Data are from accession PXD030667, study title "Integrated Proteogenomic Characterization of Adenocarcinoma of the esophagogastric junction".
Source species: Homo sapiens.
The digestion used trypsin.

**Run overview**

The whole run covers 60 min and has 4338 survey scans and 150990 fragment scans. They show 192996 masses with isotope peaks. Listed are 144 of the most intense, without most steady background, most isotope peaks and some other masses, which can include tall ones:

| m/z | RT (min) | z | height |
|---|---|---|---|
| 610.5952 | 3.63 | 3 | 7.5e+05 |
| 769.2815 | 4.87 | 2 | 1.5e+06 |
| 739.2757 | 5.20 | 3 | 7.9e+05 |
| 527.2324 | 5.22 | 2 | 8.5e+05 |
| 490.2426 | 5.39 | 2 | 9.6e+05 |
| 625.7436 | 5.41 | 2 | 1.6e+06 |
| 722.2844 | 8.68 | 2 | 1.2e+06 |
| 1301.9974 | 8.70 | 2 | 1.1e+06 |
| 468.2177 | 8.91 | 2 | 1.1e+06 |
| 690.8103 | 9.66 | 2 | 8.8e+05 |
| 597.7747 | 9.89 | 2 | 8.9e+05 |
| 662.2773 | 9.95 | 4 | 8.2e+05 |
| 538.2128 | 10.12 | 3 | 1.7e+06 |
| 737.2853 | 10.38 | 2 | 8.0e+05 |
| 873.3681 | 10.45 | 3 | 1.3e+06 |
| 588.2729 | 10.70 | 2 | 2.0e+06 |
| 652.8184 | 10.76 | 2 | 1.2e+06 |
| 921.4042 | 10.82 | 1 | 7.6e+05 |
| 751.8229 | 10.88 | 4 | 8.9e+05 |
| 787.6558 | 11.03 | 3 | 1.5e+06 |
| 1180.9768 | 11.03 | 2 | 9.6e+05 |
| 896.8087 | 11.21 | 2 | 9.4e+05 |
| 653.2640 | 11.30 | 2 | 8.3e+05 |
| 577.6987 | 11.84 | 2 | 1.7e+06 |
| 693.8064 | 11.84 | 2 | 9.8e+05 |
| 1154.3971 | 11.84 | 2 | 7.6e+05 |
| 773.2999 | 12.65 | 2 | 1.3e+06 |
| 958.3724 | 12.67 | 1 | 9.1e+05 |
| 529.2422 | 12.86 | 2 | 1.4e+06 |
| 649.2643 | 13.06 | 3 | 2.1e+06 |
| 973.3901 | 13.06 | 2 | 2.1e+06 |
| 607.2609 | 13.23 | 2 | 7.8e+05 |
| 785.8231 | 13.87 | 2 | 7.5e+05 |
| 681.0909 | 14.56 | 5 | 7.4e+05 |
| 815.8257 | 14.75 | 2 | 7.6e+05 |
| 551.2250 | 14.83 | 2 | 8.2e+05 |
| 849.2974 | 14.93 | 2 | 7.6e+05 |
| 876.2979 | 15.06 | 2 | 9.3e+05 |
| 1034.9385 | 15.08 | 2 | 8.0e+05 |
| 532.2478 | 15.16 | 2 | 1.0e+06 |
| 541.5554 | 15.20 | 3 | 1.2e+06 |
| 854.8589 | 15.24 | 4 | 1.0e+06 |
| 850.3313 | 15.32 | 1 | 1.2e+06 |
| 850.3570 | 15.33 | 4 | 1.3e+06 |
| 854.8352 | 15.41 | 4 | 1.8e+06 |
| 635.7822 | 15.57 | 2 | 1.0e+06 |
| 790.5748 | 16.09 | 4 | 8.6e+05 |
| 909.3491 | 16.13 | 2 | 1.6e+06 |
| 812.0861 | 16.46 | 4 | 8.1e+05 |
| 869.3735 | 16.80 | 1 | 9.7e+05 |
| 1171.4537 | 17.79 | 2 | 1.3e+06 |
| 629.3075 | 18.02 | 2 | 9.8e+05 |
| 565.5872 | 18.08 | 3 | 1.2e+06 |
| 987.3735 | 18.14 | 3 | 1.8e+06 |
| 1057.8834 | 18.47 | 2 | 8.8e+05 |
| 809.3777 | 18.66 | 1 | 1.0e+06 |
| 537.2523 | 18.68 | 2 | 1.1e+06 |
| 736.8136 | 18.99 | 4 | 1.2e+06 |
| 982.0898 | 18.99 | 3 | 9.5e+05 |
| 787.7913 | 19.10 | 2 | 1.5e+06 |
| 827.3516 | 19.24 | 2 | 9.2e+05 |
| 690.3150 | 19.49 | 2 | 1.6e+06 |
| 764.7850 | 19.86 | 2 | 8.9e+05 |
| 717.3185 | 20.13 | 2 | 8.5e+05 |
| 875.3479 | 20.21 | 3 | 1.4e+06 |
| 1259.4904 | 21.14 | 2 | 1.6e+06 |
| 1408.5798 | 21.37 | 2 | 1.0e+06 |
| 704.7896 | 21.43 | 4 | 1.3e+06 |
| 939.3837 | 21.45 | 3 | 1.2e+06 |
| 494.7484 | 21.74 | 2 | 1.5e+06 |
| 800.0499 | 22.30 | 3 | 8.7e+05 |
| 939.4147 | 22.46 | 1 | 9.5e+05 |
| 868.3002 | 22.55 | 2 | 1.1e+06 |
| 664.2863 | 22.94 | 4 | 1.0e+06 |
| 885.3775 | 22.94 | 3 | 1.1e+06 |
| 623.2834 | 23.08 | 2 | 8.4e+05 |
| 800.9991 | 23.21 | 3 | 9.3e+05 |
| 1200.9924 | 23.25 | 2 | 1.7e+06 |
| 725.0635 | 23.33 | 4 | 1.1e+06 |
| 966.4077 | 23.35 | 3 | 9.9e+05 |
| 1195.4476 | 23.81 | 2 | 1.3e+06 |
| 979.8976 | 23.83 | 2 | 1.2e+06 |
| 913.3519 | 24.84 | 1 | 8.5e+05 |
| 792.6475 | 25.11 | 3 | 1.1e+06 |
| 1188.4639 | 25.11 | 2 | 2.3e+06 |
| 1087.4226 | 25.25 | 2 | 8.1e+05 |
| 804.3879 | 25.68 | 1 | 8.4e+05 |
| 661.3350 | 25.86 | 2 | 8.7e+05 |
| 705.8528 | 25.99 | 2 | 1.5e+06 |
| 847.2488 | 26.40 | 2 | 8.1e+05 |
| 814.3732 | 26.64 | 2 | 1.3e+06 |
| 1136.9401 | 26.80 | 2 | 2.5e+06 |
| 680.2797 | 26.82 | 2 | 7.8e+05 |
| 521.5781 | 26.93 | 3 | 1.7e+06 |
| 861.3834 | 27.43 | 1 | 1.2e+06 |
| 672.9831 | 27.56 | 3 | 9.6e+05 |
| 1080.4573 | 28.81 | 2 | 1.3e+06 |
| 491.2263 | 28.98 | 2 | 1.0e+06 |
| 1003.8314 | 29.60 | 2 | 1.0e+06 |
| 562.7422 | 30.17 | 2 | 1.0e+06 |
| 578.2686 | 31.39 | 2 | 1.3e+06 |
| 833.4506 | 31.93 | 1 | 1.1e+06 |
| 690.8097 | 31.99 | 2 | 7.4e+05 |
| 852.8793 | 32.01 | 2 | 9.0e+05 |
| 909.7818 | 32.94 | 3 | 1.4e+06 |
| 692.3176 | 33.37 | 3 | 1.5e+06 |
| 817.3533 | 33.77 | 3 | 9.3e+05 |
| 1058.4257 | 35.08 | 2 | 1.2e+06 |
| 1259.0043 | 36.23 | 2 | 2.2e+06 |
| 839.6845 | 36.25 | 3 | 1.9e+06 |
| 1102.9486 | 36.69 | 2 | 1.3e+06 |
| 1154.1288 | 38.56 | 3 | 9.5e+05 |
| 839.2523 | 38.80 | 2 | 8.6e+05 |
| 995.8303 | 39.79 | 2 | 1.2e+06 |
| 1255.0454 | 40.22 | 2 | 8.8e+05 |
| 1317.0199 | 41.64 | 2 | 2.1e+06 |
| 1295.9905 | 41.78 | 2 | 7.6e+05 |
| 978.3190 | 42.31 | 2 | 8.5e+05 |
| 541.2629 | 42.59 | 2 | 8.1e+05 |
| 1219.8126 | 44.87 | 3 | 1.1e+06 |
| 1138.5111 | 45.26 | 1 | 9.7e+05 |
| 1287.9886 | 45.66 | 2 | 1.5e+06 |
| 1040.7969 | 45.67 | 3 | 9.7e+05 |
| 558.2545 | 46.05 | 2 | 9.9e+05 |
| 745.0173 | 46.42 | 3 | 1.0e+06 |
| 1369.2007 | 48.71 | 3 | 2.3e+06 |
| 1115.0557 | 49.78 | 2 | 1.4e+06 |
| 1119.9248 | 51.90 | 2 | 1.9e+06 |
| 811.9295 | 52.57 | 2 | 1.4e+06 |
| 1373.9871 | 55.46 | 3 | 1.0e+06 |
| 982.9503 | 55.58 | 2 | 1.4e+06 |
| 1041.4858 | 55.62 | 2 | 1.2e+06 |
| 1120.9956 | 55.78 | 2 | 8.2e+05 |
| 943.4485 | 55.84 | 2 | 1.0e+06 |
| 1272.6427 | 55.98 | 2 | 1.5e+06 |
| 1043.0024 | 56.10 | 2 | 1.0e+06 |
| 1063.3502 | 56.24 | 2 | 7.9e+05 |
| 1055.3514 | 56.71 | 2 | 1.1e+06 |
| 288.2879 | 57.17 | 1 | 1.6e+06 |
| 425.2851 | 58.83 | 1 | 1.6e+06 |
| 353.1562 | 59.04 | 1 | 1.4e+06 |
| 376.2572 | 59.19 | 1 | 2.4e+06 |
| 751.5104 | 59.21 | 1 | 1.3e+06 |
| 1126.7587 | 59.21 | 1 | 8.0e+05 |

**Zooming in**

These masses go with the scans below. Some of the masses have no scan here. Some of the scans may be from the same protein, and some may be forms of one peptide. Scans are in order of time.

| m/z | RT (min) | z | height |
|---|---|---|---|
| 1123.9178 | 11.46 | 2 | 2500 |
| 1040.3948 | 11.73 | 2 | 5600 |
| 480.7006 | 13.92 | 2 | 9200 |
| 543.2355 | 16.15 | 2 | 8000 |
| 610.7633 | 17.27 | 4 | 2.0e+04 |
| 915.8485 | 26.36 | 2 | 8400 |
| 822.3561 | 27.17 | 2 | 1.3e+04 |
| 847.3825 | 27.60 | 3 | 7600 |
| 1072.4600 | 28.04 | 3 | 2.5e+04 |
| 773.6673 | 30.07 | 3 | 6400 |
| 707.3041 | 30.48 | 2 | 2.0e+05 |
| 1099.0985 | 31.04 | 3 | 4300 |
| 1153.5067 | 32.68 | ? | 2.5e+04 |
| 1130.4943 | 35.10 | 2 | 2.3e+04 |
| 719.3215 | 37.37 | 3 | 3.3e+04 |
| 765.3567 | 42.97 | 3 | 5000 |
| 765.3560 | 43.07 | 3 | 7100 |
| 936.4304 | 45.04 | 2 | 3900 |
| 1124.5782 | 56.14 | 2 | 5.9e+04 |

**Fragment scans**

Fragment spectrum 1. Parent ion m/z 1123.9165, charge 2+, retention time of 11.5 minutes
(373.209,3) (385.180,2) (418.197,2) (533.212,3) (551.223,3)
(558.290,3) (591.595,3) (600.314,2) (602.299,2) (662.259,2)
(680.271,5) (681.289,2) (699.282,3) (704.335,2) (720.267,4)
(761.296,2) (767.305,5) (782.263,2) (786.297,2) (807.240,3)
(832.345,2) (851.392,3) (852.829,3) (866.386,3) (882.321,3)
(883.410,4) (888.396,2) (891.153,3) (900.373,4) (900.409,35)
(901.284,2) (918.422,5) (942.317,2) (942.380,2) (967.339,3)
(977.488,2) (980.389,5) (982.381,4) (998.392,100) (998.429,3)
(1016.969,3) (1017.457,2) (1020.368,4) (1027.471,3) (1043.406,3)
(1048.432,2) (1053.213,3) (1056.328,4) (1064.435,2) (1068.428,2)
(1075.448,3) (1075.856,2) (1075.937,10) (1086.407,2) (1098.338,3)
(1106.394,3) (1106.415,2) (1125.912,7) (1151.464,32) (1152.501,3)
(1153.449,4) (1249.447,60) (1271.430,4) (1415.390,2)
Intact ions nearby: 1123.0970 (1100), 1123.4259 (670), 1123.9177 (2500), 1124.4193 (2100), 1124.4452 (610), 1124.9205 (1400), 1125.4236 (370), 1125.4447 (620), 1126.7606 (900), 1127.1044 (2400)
Peak assignments: no assignments
Assignment: no reliable match

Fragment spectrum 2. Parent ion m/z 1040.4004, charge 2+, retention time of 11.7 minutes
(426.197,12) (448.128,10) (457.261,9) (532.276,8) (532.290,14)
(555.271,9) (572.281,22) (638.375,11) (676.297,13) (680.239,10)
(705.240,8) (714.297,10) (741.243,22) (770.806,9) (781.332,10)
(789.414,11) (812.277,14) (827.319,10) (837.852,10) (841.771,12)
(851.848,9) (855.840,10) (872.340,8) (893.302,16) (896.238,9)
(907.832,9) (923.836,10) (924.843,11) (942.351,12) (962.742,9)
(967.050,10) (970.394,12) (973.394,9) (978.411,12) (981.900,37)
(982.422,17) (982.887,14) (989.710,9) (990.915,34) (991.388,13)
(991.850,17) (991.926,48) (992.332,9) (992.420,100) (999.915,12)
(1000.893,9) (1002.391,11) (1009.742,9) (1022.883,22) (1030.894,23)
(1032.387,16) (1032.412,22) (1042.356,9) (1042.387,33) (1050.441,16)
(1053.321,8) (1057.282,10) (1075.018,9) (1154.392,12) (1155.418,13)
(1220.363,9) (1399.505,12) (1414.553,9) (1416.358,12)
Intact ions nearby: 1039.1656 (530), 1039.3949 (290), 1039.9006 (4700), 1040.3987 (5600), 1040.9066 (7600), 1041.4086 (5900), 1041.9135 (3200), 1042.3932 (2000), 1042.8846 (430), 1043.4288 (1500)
Peak assignments: no assignments
Assignment: no confident match

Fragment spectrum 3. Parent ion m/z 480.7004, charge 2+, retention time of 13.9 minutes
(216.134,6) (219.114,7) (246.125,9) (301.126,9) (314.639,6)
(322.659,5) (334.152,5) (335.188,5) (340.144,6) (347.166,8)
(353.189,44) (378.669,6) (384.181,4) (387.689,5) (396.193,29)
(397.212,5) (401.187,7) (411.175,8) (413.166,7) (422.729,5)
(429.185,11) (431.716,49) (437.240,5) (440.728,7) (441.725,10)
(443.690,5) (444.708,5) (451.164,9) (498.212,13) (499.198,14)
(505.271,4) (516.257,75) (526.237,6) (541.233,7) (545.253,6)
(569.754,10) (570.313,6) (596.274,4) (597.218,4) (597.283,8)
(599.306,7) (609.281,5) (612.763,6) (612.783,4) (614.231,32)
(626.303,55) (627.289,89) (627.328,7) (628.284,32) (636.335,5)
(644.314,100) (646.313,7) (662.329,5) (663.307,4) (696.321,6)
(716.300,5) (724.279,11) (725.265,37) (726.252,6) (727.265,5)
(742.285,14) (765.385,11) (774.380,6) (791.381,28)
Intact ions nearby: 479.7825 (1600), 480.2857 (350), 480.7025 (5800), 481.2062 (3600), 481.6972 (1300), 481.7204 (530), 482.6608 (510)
Peak assignments: 451.164: y3 +HS(ph)K, 614.231: y4 +Y, 742.285: y5 +Q, 219.114: b2 +AF, 347.166: b3 +Q, 216.134: y2-H3PO4, 353.189: y3-H3PO4, 516.257: y4-H3PO4, 597.218: y4-NH3, 644.314: y5-H3PO4, 724.279: y5-H2O, 725.265: y5-NH3, 322.659: y5-H3PO4++, 791.381: y6-H3PO4, 396.193: y6-H3PO4++, 716.300: b6-H3PO4, 431.716: parent-H3PO4++, 301.126: int. YH, 429.185: int. QYH
Assignment: AFQYHS(ph)K [99%]

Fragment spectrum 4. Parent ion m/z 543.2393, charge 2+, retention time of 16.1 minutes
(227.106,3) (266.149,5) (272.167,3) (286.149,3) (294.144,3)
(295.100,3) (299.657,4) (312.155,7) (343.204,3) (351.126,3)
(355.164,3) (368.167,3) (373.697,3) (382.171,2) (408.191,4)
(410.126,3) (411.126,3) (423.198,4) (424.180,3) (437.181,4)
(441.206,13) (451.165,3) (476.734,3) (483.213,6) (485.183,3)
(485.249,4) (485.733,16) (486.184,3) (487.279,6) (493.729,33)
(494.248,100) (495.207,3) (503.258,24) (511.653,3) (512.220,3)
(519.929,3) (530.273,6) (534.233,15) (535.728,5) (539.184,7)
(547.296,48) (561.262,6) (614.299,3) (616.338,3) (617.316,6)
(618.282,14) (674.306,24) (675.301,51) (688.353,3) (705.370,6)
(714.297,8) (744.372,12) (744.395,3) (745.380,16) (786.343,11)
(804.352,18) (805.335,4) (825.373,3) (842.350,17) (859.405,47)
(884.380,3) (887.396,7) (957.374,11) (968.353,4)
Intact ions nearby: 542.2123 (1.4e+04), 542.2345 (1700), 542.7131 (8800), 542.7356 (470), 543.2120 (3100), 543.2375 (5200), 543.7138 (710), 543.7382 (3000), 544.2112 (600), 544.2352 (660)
Peak assignments: 547.296: y4, 714.297: y5 +S(ph), 842.350: y7 +GA, 957.374: y8 +D, 539.184: b5, 286.149: y2-NH3, 530.273: y4-NH3, 744.372: y7-H3PO4, 859.405: y8-H3PO4, 355.164: b4-NH3, 441.206: b5-H3PO4, 494.248: parent-H3PO4++, 534.233: parent-H2O++
Assignment: KDGAS(ph)PFQR [99%]

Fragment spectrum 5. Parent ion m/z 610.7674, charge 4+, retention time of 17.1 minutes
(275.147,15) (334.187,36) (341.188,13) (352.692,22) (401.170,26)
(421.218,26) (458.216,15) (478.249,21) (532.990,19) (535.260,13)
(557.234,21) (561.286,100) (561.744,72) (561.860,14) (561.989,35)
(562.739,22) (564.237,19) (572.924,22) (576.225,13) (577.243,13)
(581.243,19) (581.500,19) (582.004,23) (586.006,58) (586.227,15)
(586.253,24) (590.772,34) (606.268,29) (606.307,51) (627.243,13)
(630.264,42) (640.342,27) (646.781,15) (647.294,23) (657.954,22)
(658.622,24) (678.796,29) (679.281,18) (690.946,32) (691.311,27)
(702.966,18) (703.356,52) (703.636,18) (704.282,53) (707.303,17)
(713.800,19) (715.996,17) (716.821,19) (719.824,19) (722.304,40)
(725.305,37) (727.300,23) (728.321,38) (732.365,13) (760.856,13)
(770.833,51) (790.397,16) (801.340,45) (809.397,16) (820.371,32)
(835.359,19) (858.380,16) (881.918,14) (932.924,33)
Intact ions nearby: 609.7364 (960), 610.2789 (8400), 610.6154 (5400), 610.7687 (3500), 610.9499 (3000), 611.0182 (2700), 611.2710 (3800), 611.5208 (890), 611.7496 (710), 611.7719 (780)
Peak assignments: no assignments
Assignment: unknown

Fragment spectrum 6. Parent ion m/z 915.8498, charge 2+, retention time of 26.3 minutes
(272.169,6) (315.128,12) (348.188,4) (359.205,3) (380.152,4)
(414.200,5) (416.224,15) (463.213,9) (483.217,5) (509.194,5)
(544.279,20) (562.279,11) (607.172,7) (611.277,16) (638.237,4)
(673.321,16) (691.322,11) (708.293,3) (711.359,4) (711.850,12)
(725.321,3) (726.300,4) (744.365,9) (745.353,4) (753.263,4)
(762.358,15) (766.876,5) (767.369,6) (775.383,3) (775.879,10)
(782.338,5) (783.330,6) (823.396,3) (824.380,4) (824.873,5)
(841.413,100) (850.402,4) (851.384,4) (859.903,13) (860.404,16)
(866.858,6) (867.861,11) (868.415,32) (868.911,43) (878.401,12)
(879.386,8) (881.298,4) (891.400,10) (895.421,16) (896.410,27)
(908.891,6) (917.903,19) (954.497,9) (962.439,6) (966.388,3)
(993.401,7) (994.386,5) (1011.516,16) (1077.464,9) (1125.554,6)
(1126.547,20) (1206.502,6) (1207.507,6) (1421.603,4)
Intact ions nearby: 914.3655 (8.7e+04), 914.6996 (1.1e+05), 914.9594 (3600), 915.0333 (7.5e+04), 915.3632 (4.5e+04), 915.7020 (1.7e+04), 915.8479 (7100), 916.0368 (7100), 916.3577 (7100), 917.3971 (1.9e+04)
Peak assignments: 348.188: y3 +NSK, 463.213: y4 +D, 562.279: y5 +V, 691.322: y6 +E, 762.358: y7 +A, 891.400: y8 +E, 962.439: y9 +A, 1077.464: y10 +D, 1206.502: y11 +E, 607.172: b5-H2O, 866.858: parent-H3PO4++, 1207.507: y11 iso1
Assignment: EQS(ph)AEEDAEAEVDNSK [99%]

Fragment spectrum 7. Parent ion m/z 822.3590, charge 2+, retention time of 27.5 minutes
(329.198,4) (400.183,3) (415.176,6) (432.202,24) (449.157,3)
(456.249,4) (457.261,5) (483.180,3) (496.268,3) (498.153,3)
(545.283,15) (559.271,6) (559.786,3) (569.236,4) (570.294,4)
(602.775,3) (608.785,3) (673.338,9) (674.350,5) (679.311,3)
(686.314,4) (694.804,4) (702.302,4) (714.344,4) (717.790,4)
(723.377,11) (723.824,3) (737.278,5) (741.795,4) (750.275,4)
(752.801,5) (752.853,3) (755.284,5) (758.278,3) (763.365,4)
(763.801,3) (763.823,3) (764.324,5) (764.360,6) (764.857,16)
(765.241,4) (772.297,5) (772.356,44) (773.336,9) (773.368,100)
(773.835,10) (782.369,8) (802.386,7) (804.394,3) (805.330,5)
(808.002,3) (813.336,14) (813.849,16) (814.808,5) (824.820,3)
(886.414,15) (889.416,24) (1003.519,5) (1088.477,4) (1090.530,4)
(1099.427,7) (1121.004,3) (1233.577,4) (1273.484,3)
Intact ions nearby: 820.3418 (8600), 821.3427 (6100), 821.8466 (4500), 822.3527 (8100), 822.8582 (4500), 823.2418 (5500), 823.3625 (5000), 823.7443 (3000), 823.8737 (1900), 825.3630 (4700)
Peak assignments: 432.202: y3 +PC(cam)R, 545.283: y4 +L, 673.338: y5 +Q, 802.386: y6 +E, 889.416: y7 +S, 1233.577: y11, 498.153: b4, 755.284: b7 +GSI, 1099.427: b10 +SEQ, 415.176: y3-NH3, 608.785: y11-NH3++, 400.183: b4-H3PO4, 737.278: b7-H2O, 686.314: b13-H3PO4++, 773.368: parent-H3PO4++, 813.336: parent-H2O++, 813.849: parent-NH3++
Assignment: KDS(ph)SGSISEQLPC(cam)R [75%] / KDSS(ph)GSISEQLPC(cam)R [20%]
The doubt is over which residue is modified.

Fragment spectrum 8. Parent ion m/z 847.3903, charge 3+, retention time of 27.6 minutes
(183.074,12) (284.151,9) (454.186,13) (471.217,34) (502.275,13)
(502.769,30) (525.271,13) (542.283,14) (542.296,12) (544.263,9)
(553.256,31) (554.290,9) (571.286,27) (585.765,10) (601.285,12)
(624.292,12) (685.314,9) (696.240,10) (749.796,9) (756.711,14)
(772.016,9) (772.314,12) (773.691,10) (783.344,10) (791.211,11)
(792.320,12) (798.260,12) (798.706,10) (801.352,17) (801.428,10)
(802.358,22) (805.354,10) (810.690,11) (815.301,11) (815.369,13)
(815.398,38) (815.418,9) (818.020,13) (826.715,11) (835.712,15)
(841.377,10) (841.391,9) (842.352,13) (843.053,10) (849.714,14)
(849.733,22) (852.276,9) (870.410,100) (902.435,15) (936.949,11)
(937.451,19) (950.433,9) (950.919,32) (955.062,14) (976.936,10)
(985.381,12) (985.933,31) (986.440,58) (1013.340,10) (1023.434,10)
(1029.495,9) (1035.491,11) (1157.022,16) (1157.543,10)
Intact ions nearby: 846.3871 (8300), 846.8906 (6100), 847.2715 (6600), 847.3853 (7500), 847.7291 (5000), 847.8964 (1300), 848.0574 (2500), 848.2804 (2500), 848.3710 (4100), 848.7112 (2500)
Peak assignments: 986.440: y10, 585.765: y12++ +SP, 685.314: y14++ +AQ, 870.410: y18++, 985.933: y20++ +AC(cam), 471.217: b5, 801.352: b8 +VAC(cam), 936.949: y20-H3PO4++, 976.936: y20-H2O++, 454.186: b5-NH3, 553.256: b6-NH3, 624.292: b7-NH3, 783.344: b8-H2O, 841.391: parent-H2O+++, 937.451: y20-H3PO4++ iso1
Assignment: VEGNAVAC(cam)PVSSAQSPPHS(ph)AGAPAAK [55%] / VEGNAVAC(cam)PVSSAQS(ph)PPHSAGAPAAK [35%]
The doubt is over which residue is modified.

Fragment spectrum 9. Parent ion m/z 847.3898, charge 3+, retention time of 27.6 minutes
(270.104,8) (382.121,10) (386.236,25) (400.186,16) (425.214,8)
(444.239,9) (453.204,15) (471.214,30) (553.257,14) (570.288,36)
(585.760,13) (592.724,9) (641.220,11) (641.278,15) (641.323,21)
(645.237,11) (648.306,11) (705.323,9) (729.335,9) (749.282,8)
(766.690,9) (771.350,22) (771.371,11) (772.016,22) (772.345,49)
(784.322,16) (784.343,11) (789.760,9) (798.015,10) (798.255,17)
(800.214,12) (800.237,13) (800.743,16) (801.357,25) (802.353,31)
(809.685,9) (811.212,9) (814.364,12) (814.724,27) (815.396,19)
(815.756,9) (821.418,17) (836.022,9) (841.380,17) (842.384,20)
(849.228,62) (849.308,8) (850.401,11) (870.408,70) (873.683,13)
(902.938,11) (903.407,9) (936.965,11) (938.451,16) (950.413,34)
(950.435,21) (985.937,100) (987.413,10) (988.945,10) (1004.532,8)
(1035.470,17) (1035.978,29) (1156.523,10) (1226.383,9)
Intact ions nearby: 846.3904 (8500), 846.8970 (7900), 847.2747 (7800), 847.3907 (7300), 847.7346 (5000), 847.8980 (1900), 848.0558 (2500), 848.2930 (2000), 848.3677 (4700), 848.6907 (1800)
Peak assignments: 386.236: y4, 585.760: y12++, 772.345: y16++, 870.408: y18++ +PV, 950.435: y19++ +C(cam), 985.937: y20++ +A, 1035.470: y21++ +V, 1156.523: y24++ +GNA, 771.350: y24+++, 814.364: y25+++ +E, 400.186: b4, 471.214: b5 +A, 570.288: b6 +V, 641.323: b7 +A, 801.357: b8 +C(cam), 641.278: y13-NH3++, 821.418: y18-H3PO4++, 936.965: y20-H3PO4++, 453.204: b5-H2O, 553.257: b6-NH3, 784.322: b8-NH3, 814.724: parent-H3PO4+++, 841.380: parent-H2O+++, 1035.978: y21++ iso1
Assignment: VEGNAVAC(cam)PVSSAQSPPHS(ph)AGAPAAK [60%] / VEGNAVAC(cam)PVSSAQS(ph)PPHSAGAPAAK [30%]
The doubt is over which residue is modified.

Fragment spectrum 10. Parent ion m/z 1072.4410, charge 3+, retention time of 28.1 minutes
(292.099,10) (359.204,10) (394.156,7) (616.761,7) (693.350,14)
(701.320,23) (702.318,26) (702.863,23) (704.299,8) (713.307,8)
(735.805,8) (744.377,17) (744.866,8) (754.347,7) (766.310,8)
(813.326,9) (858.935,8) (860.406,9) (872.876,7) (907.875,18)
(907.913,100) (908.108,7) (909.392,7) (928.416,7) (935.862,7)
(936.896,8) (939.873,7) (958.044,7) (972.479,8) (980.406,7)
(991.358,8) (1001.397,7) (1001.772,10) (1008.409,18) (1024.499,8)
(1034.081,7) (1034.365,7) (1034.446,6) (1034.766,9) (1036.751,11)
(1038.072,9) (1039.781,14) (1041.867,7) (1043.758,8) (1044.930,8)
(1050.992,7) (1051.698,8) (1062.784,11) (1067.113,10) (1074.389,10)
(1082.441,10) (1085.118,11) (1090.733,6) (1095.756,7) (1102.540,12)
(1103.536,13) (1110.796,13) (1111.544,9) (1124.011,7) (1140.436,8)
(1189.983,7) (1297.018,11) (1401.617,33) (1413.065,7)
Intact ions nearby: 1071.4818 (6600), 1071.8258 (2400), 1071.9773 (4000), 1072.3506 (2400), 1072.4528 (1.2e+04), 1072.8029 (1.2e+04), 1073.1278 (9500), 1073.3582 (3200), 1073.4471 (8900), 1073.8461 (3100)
Peak assignments: 394.156: y4, 1034.446: y20++, 1039.781: parent-H3PO4+++
Assignment: S(ph)KSDNSSHPQKDEGDNPETIMSSGNVNSSS [20%] / SKSDNSSHPQKDEGDNPETIMS(ph)SGNVNSSS [10%] / SKSDNSSHPQKDEGDNPETIMSS(ph)GNVNSSS [10%] / SKSDNSS(ph)HPQKDEGDNPETIMSSGNVNSSS [5%]
The doubt is over which residue is modified.

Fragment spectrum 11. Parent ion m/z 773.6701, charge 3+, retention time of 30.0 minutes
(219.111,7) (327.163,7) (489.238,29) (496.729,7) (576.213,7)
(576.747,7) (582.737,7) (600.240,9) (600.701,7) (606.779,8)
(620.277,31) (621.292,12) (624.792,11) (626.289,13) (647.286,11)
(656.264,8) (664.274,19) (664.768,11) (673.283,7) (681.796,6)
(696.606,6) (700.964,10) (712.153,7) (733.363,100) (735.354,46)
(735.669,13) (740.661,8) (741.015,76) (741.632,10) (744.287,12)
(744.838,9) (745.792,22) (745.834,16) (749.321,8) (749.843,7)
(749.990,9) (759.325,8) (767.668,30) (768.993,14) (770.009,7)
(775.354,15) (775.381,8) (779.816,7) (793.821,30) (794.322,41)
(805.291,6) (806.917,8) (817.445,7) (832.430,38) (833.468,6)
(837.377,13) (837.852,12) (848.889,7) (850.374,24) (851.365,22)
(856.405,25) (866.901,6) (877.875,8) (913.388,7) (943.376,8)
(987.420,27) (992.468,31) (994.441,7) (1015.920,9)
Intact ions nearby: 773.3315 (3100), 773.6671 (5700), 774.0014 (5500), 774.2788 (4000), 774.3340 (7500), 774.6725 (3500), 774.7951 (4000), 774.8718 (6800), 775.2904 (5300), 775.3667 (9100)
Peak assignments: 489.238: y4, 620.277: y5 +M, 733.363: y6 +I, 832.430: y7 +V, 992.468: y8 +C(cam), 496.729: y8++, 624.792: y10++ +QQ, 700.964: y16+++, 749.990: y17+++ +F, 219.111: b2 +AF, 647.286: b5 +QYH, 600.240: b9++, 664.274: b10++ +Q, 744.287: b11++ +C(cam), 793.821: b12++ +V, 850.374: b13++ +I, 1015.920: b16++ +MAE, 856.405: y14-H3PO4++, 744.838: b12-H3PO4++, 866.901: b14-H3PO4++, 741.015: parent-H3PO4+++, 767.668: parent-H2O+++, 794.322: b12++ iso1
Assignment: AFQYHS(ph)KEQQC(cam)VIMAENR [98%]

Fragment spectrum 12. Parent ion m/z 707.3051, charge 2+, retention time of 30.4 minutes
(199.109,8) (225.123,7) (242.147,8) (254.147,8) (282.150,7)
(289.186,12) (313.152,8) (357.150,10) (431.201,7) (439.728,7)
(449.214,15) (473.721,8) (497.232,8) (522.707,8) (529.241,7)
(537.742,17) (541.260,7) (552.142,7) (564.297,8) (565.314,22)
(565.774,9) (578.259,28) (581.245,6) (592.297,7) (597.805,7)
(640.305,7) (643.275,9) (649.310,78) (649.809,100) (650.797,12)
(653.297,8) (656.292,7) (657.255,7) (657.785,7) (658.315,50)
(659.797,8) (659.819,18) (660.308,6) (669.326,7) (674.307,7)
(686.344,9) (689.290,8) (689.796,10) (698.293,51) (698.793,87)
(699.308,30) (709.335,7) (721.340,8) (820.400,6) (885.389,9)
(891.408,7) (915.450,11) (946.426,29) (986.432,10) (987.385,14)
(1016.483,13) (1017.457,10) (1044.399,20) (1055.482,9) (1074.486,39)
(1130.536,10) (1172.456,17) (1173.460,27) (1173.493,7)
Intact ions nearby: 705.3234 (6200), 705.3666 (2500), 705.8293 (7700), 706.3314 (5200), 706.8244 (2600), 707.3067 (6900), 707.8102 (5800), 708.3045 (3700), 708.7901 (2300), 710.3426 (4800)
Peak assignments: 289.186: y3 +AAK, 449.214: y4 +C(cam), 578.259: y5 +E, 820.400: y7 +IE, 987.385: y8 +S(ph), 1044.399: y9 +G, 522.707: y9++, 1172.456: y11 +GA, 643.275: y12++ +L, 242.147: b2 +QL, 946.426: y9-H3PO4, 473.721: y9-H3PO4++, 1017.457: y10-H3PO4, 1074.486: y11-H3PO4, 537.742: y11-H3PO4++, 225.123: b2-NH3, 282.150: b3-NH3, 689.290: b7-H2O, 658.315: parent-H3PO4++, 698.293: parent-H2O++, 698.793: parent-NH3++
Assignment: QLGAGS(ph)IEEC(cam)AAK [99%]

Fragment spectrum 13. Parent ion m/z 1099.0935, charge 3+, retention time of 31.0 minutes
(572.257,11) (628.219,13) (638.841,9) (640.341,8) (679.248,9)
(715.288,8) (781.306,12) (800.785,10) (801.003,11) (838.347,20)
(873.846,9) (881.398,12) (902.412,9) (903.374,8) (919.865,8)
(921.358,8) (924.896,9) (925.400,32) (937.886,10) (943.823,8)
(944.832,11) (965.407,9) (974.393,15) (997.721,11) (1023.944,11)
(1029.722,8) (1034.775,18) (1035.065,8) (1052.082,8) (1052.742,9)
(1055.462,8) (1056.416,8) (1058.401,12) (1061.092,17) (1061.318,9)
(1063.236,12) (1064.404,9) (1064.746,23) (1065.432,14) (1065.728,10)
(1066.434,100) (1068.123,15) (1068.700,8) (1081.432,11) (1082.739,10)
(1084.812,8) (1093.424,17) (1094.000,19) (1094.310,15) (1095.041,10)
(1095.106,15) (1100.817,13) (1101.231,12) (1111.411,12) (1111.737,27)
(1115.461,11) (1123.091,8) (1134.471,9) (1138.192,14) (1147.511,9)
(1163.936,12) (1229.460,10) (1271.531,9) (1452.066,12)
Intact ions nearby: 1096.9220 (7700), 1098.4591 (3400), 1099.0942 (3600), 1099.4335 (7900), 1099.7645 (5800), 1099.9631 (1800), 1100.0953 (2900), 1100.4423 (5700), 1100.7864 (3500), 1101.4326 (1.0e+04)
Peak assignments: 838.347: y9, 800.785: b13++, 943.823: b16++ +GDN, 1163.936: b20++, 1229.460: b21++ +M, 1065.432: y11-NH3, 1058.401: b19-H3PO4++, 1066.434: parent-H3PO4+++, 1093.424: parent-NH3+++
Assignment: S(ph)KSDNSS(ph)HPQKDEGDNPETIMSSGNVNSSS [10%] / S(ph)KSDNS(ph)SHPQKDEGDNPETIMSSGNVNSSS [10%] / S(ph)KS(ph)DNSSHPQKDEGDNPETIMSSGNVNSSS [10%] / SKSDNS(ph)S(ph)HPQKDEGDNPETIMSSGNVNSSS [10%]
The doubt is over which residue is modified.

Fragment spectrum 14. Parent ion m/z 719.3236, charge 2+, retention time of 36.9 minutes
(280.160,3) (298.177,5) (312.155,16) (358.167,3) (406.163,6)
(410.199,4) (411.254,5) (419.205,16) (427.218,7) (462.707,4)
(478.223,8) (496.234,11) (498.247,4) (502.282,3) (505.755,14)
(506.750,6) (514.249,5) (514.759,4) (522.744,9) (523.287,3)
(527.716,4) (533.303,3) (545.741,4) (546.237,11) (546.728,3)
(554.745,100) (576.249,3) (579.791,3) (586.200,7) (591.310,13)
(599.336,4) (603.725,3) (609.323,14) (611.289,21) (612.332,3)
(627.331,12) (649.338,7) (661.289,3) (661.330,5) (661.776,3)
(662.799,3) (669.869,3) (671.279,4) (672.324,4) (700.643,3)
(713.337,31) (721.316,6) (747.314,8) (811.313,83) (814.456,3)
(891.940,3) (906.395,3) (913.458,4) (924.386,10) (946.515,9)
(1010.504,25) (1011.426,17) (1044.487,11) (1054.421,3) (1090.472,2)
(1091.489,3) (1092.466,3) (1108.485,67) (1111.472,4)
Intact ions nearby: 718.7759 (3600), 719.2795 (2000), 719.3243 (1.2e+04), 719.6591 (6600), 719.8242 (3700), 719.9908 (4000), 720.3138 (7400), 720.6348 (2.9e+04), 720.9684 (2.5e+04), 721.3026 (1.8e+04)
Peak assignments: 419.205: y3 +PM(ox)R, 586.200: y4 +S(ph), 811.313: y6 +PQ, 406.163: y6++, 924.386: y7 +L, 462.707: y7++, 1011.426: y8 +S, 1108.485: y9 +P, 554.745: y9++, 611.289: y10++ +I, 427.218: b4, 514.249: b5 +S, 627.331: b6 +L, 713.337: y6-H3PO4, 747.314: y6-CH4SO, 906.395: y7-H2O, 913.458: y8-H3PO4, 1010.504: y9-H3PO4, 1044.487: y9-CH4SO, 1090.472: y9-H2O, 505.755: y9-H3PO4++, 522.744: y9-CH4SO++, 545.741: y9-H2O++, 546.237: y9-NH3++, 312.155: b3-H2O, 496.234: b5-H2O, 609.323: b6-H2O, 599.336: a6, 298.177: int. SIP, 523.287: int. PSLPQ
Assignment: ESIPSLPQS(ph)PM(ox)R [99%]

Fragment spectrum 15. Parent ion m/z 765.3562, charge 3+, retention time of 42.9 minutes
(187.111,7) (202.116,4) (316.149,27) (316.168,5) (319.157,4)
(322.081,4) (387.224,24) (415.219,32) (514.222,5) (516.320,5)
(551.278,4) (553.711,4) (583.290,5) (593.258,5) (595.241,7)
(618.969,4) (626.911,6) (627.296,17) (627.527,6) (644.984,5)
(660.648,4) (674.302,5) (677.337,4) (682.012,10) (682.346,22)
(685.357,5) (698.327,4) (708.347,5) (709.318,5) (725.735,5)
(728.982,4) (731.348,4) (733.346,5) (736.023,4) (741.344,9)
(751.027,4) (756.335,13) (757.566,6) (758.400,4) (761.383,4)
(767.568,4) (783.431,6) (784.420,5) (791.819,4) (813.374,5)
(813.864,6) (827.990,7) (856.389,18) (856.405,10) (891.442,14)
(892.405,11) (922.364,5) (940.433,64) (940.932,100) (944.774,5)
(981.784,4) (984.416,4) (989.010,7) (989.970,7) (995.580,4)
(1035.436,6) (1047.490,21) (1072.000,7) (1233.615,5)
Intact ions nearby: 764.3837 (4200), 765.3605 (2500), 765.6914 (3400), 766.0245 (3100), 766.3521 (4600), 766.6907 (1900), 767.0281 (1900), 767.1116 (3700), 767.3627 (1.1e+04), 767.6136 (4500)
Peak assignments: 1233.615: y10, 756.335: y12++ +PT(ph), 856.389: y14++ +SL, 940.433: y16++ +PA, 989.970: y17++ +V, 1047.490: y18++ +D, 316.149: b3 +TVD, 415.219: b4 +V, 783.431: b8, 891.442: y16-H3PO4++, 387.224: a4, 940.932: y16++ iso1
Assignment: TVDVPASLPT(ph)PPHNNQEELR [90%]

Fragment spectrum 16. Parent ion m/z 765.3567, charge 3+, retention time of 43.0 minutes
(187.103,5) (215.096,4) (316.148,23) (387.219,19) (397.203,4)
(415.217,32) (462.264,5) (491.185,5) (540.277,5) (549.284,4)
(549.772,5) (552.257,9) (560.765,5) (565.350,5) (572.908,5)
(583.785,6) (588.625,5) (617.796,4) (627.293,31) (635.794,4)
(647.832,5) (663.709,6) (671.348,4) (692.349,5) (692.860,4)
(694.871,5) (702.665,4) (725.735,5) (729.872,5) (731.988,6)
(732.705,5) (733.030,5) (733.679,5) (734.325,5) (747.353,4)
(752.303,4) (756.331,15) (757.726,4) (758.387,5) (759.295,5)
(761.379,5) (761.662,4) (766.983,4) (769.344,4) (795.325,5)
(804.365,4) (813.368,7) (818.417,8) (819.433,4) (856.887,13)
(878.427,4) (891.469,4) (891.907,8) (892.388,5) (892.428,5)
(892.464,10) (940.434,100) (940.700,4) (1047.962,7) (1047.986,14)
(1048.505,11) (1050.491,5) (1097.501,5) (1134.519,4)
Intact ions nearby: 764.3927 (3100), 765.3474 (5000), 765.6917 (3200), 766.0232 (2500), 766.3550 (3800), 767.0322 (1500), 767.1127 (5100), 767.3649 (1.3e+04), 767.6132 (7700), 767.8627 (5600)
Same precursor as scan 15 and at about the same time. Recurring here: scan 15's b3, b4, y12++ and y16++.
Peak assignments: 756.331: y12++, 891.907: y15++ +ASL, 940.434: y16++ +P, 316.148: b3 +TVD, 415.217: b4 +V, 804.365: y13-NH3++, 397.203: b4-H2O, 387.219: a4, 732.705: parent-H3PO4+++
Assignment: TVDVPASLPT(ph)PPHNNQEELR [90%]

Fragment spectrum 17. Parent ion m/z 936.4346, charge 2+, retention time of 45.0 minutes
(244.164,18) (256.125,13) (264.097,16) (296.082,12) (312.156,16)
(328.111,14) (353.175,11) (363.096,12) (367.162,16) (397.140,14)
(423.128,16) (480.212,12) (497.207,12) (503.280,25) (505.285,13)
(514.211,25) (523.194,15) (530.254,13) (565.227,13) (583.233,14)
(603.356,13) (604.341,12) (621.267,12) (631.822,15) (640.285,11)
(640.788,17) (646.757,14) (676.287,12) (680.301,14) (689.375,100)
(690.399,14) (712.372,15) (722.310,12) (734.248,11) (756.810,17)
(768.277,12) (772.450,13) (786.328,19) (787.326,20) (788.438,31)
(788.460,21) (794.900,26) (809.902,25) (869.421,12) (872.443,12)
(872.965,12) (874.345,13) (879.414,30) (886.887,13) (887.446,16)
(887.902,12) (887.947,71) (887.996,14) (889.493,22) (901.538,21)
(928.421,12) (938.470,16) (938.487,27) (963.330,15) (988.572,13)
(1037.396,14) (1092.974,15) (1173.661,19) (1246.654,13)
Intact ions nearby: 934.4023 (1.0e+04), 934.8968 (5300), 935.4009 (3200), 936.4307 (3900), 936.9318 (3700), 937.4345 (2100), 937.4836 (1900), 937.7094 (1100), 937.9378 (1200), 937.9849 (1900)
Peak assignments: 503.280: y5, 689.375: y7 +SV, 788.460: y8 +V, 901.538: y9 +L, 988.572: y10 +S, 1173.661: y12 +AN, 794.900: y16-NH3++, 256.125: b3-H3PO4, 514.211: b5-H3PO4, 786.328: b8-H3PO4, 887.446: parent-H3PO4++
Assignment: S(ph)VSEESANSLVSVGVEAK [60%] / SVS(ph)EESANSLVSVGVEAK [20%] / SVSEES(ph)ANSLVSVGVEAK [10%]
The doubt is over which residue is modified.

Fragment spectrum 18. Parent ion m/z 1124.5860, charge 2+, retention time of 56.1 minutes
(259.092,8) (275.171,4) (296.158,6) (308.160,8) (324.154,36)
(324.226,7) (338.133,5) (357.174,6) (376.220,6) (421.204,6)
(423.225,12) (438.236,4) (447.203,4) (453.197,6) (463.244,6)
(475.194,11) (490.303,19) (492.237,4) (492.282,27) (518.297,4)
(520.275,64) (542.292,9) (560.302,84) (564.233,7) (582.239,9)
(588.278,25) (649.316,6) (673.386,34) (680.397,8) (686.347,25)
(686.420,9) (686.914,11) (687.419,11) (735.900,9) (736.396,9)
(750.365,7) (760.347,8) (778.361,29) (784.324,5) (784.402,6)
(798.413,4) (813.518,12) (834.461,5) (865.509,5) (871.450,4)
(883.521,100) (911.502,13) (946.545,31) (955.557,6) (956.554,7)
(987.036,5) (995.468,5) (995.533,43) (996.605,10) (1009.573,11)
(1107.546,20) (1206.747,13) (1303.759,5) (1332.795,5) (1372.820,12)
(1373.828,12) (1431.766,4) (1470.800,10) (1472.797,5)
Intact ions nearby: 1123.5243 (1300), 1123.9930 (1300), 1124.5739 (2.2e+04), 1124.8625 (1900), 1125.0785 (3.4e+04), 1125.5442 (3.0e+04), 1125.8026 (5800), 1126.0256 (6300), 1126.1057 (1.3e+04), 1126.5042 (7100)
Peak assignments: 275.171: y3 +AGK, 376.220: y4 +T, 560.302: y6 +PS, 673.386: y7 +L, 883.521: y9 +PI, 996.605: y10 +I, 1206.747: y12 +PI, 1470.800: y14 +PS(ph), 735.900: y14++, 995.533: y19++, 259.092: b2 +EE, 453.197: b4 +PP, 582.239: b5 +E, 778.361: b7 +PV, 542.292: y6-H2O, 865.509: y9-H2O, 1372.820: y14-H3PO4, 686.914: y14-H3PO4++, 946.545: y19-H3PO4++, 338.133: b3-H2O, 564.233: b5-H2O, 760.347: b7-H2O, 750.365: a7, 324.154: int. EPP, 324.226: int. PII, 357.174: int. PSTA, 421.204: int. PPEP, 423.225: int. PEPV, 475.194: int. PS(ph)PI, 520.275: int. PPEPV, 588.278: int. PS(ph)PII, 687.419: y14-H3PO4++ iso1, 736.396: y14++ iso1, 1373.828: y14-H3PO4 iso1
Assignment: EEPPEPVPS(ph)PIIPILPSTAGK [99%]

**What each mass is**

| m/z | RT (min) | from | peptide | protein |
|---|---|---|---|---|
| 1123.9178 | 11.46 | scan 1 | unlabelled | - |
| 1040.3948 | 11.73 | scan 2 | unlabelled | - |
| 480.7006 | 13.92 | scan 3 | AFQYHS(ph)K | PLG (or a close relative) |
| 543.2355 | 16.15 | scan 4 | KDGAS(ph)PFQR | KMT2C |
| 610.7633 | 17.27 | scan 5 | unlabelled | - |
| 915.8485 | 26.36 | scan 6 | EQS(ph)AEEDAEAEVDNSK | KMT2C |
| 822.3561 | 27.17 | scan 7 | KDS(ph)SGSISEQLPC(cam)R (site uncertain) | KMT2C |
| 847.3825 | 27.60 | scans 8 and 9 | VEGNAVAC(cam)PVSSAQSPPHS(ph)AGAPAAK (site uncertain) | KMT2C |
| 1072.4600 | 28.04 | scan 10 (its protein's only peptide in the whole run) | S(ph)KSDNSSHPQKDEGDNPETIMSSGNVNSSS (only a guess) | S1PR1, if the peptide is right (rests on one peptide) |
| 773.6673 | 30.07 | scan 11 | AFQYHS(ph)KEQQC(cam)VIMAENR | PLG (or a close relative) |
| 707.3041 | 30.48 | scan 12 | QLGAGS(ph)IEEC(cam)AAK | PLG |
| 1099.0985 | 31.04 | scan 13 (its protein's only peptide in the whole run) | S(ph)KSDNSS(ph)HPQKDEGDNPETIMSSGNVNSSS (only a guess) | S1PR1, if the peptide is right (rests on one peptide) |
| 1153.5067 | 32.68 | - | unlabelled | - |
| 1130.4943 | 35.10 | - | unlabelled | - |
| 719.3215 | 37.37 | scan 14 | ESIPSLPQS(ph)PM(ox)R | KMT2C |
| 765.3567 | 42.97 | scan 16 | TVDVPASLPT(ph)PPHNNQEELR | KMT2C |
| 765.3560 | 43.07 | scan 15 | TVDVPASLPT(ph)PPHNNQEELR | KMT2C |
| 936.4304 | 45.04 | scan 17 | S(ph)VSEESANSLVSVGVEAK (site uncertain) | KMT2C |
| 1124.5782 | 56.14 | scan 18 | EEPPEPVPS(ph)PIIPILPSTAGK | KMT2C |

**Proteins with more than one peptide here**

- Scans 3, 11 and 12: 3 peptides of Plasminogen (PLG, P00747). These scans cover residues 40-52 and 63-80 of its 810 residues. 2 of the peptides could also come from a close relative.
- Scans 4, 6, 7, 8, 9, 14, 15, 16, 17 and 18: 8 peptides of Histone-lysine N-methyltransferase 2C (KMT2C, Q8NEZ4). These scans cover residues 42-50, 87-102, 111-128, 1305-1318, 3744-3769, 3968-3987, 4026-4046 and 4259-4270 of its 4911 residues.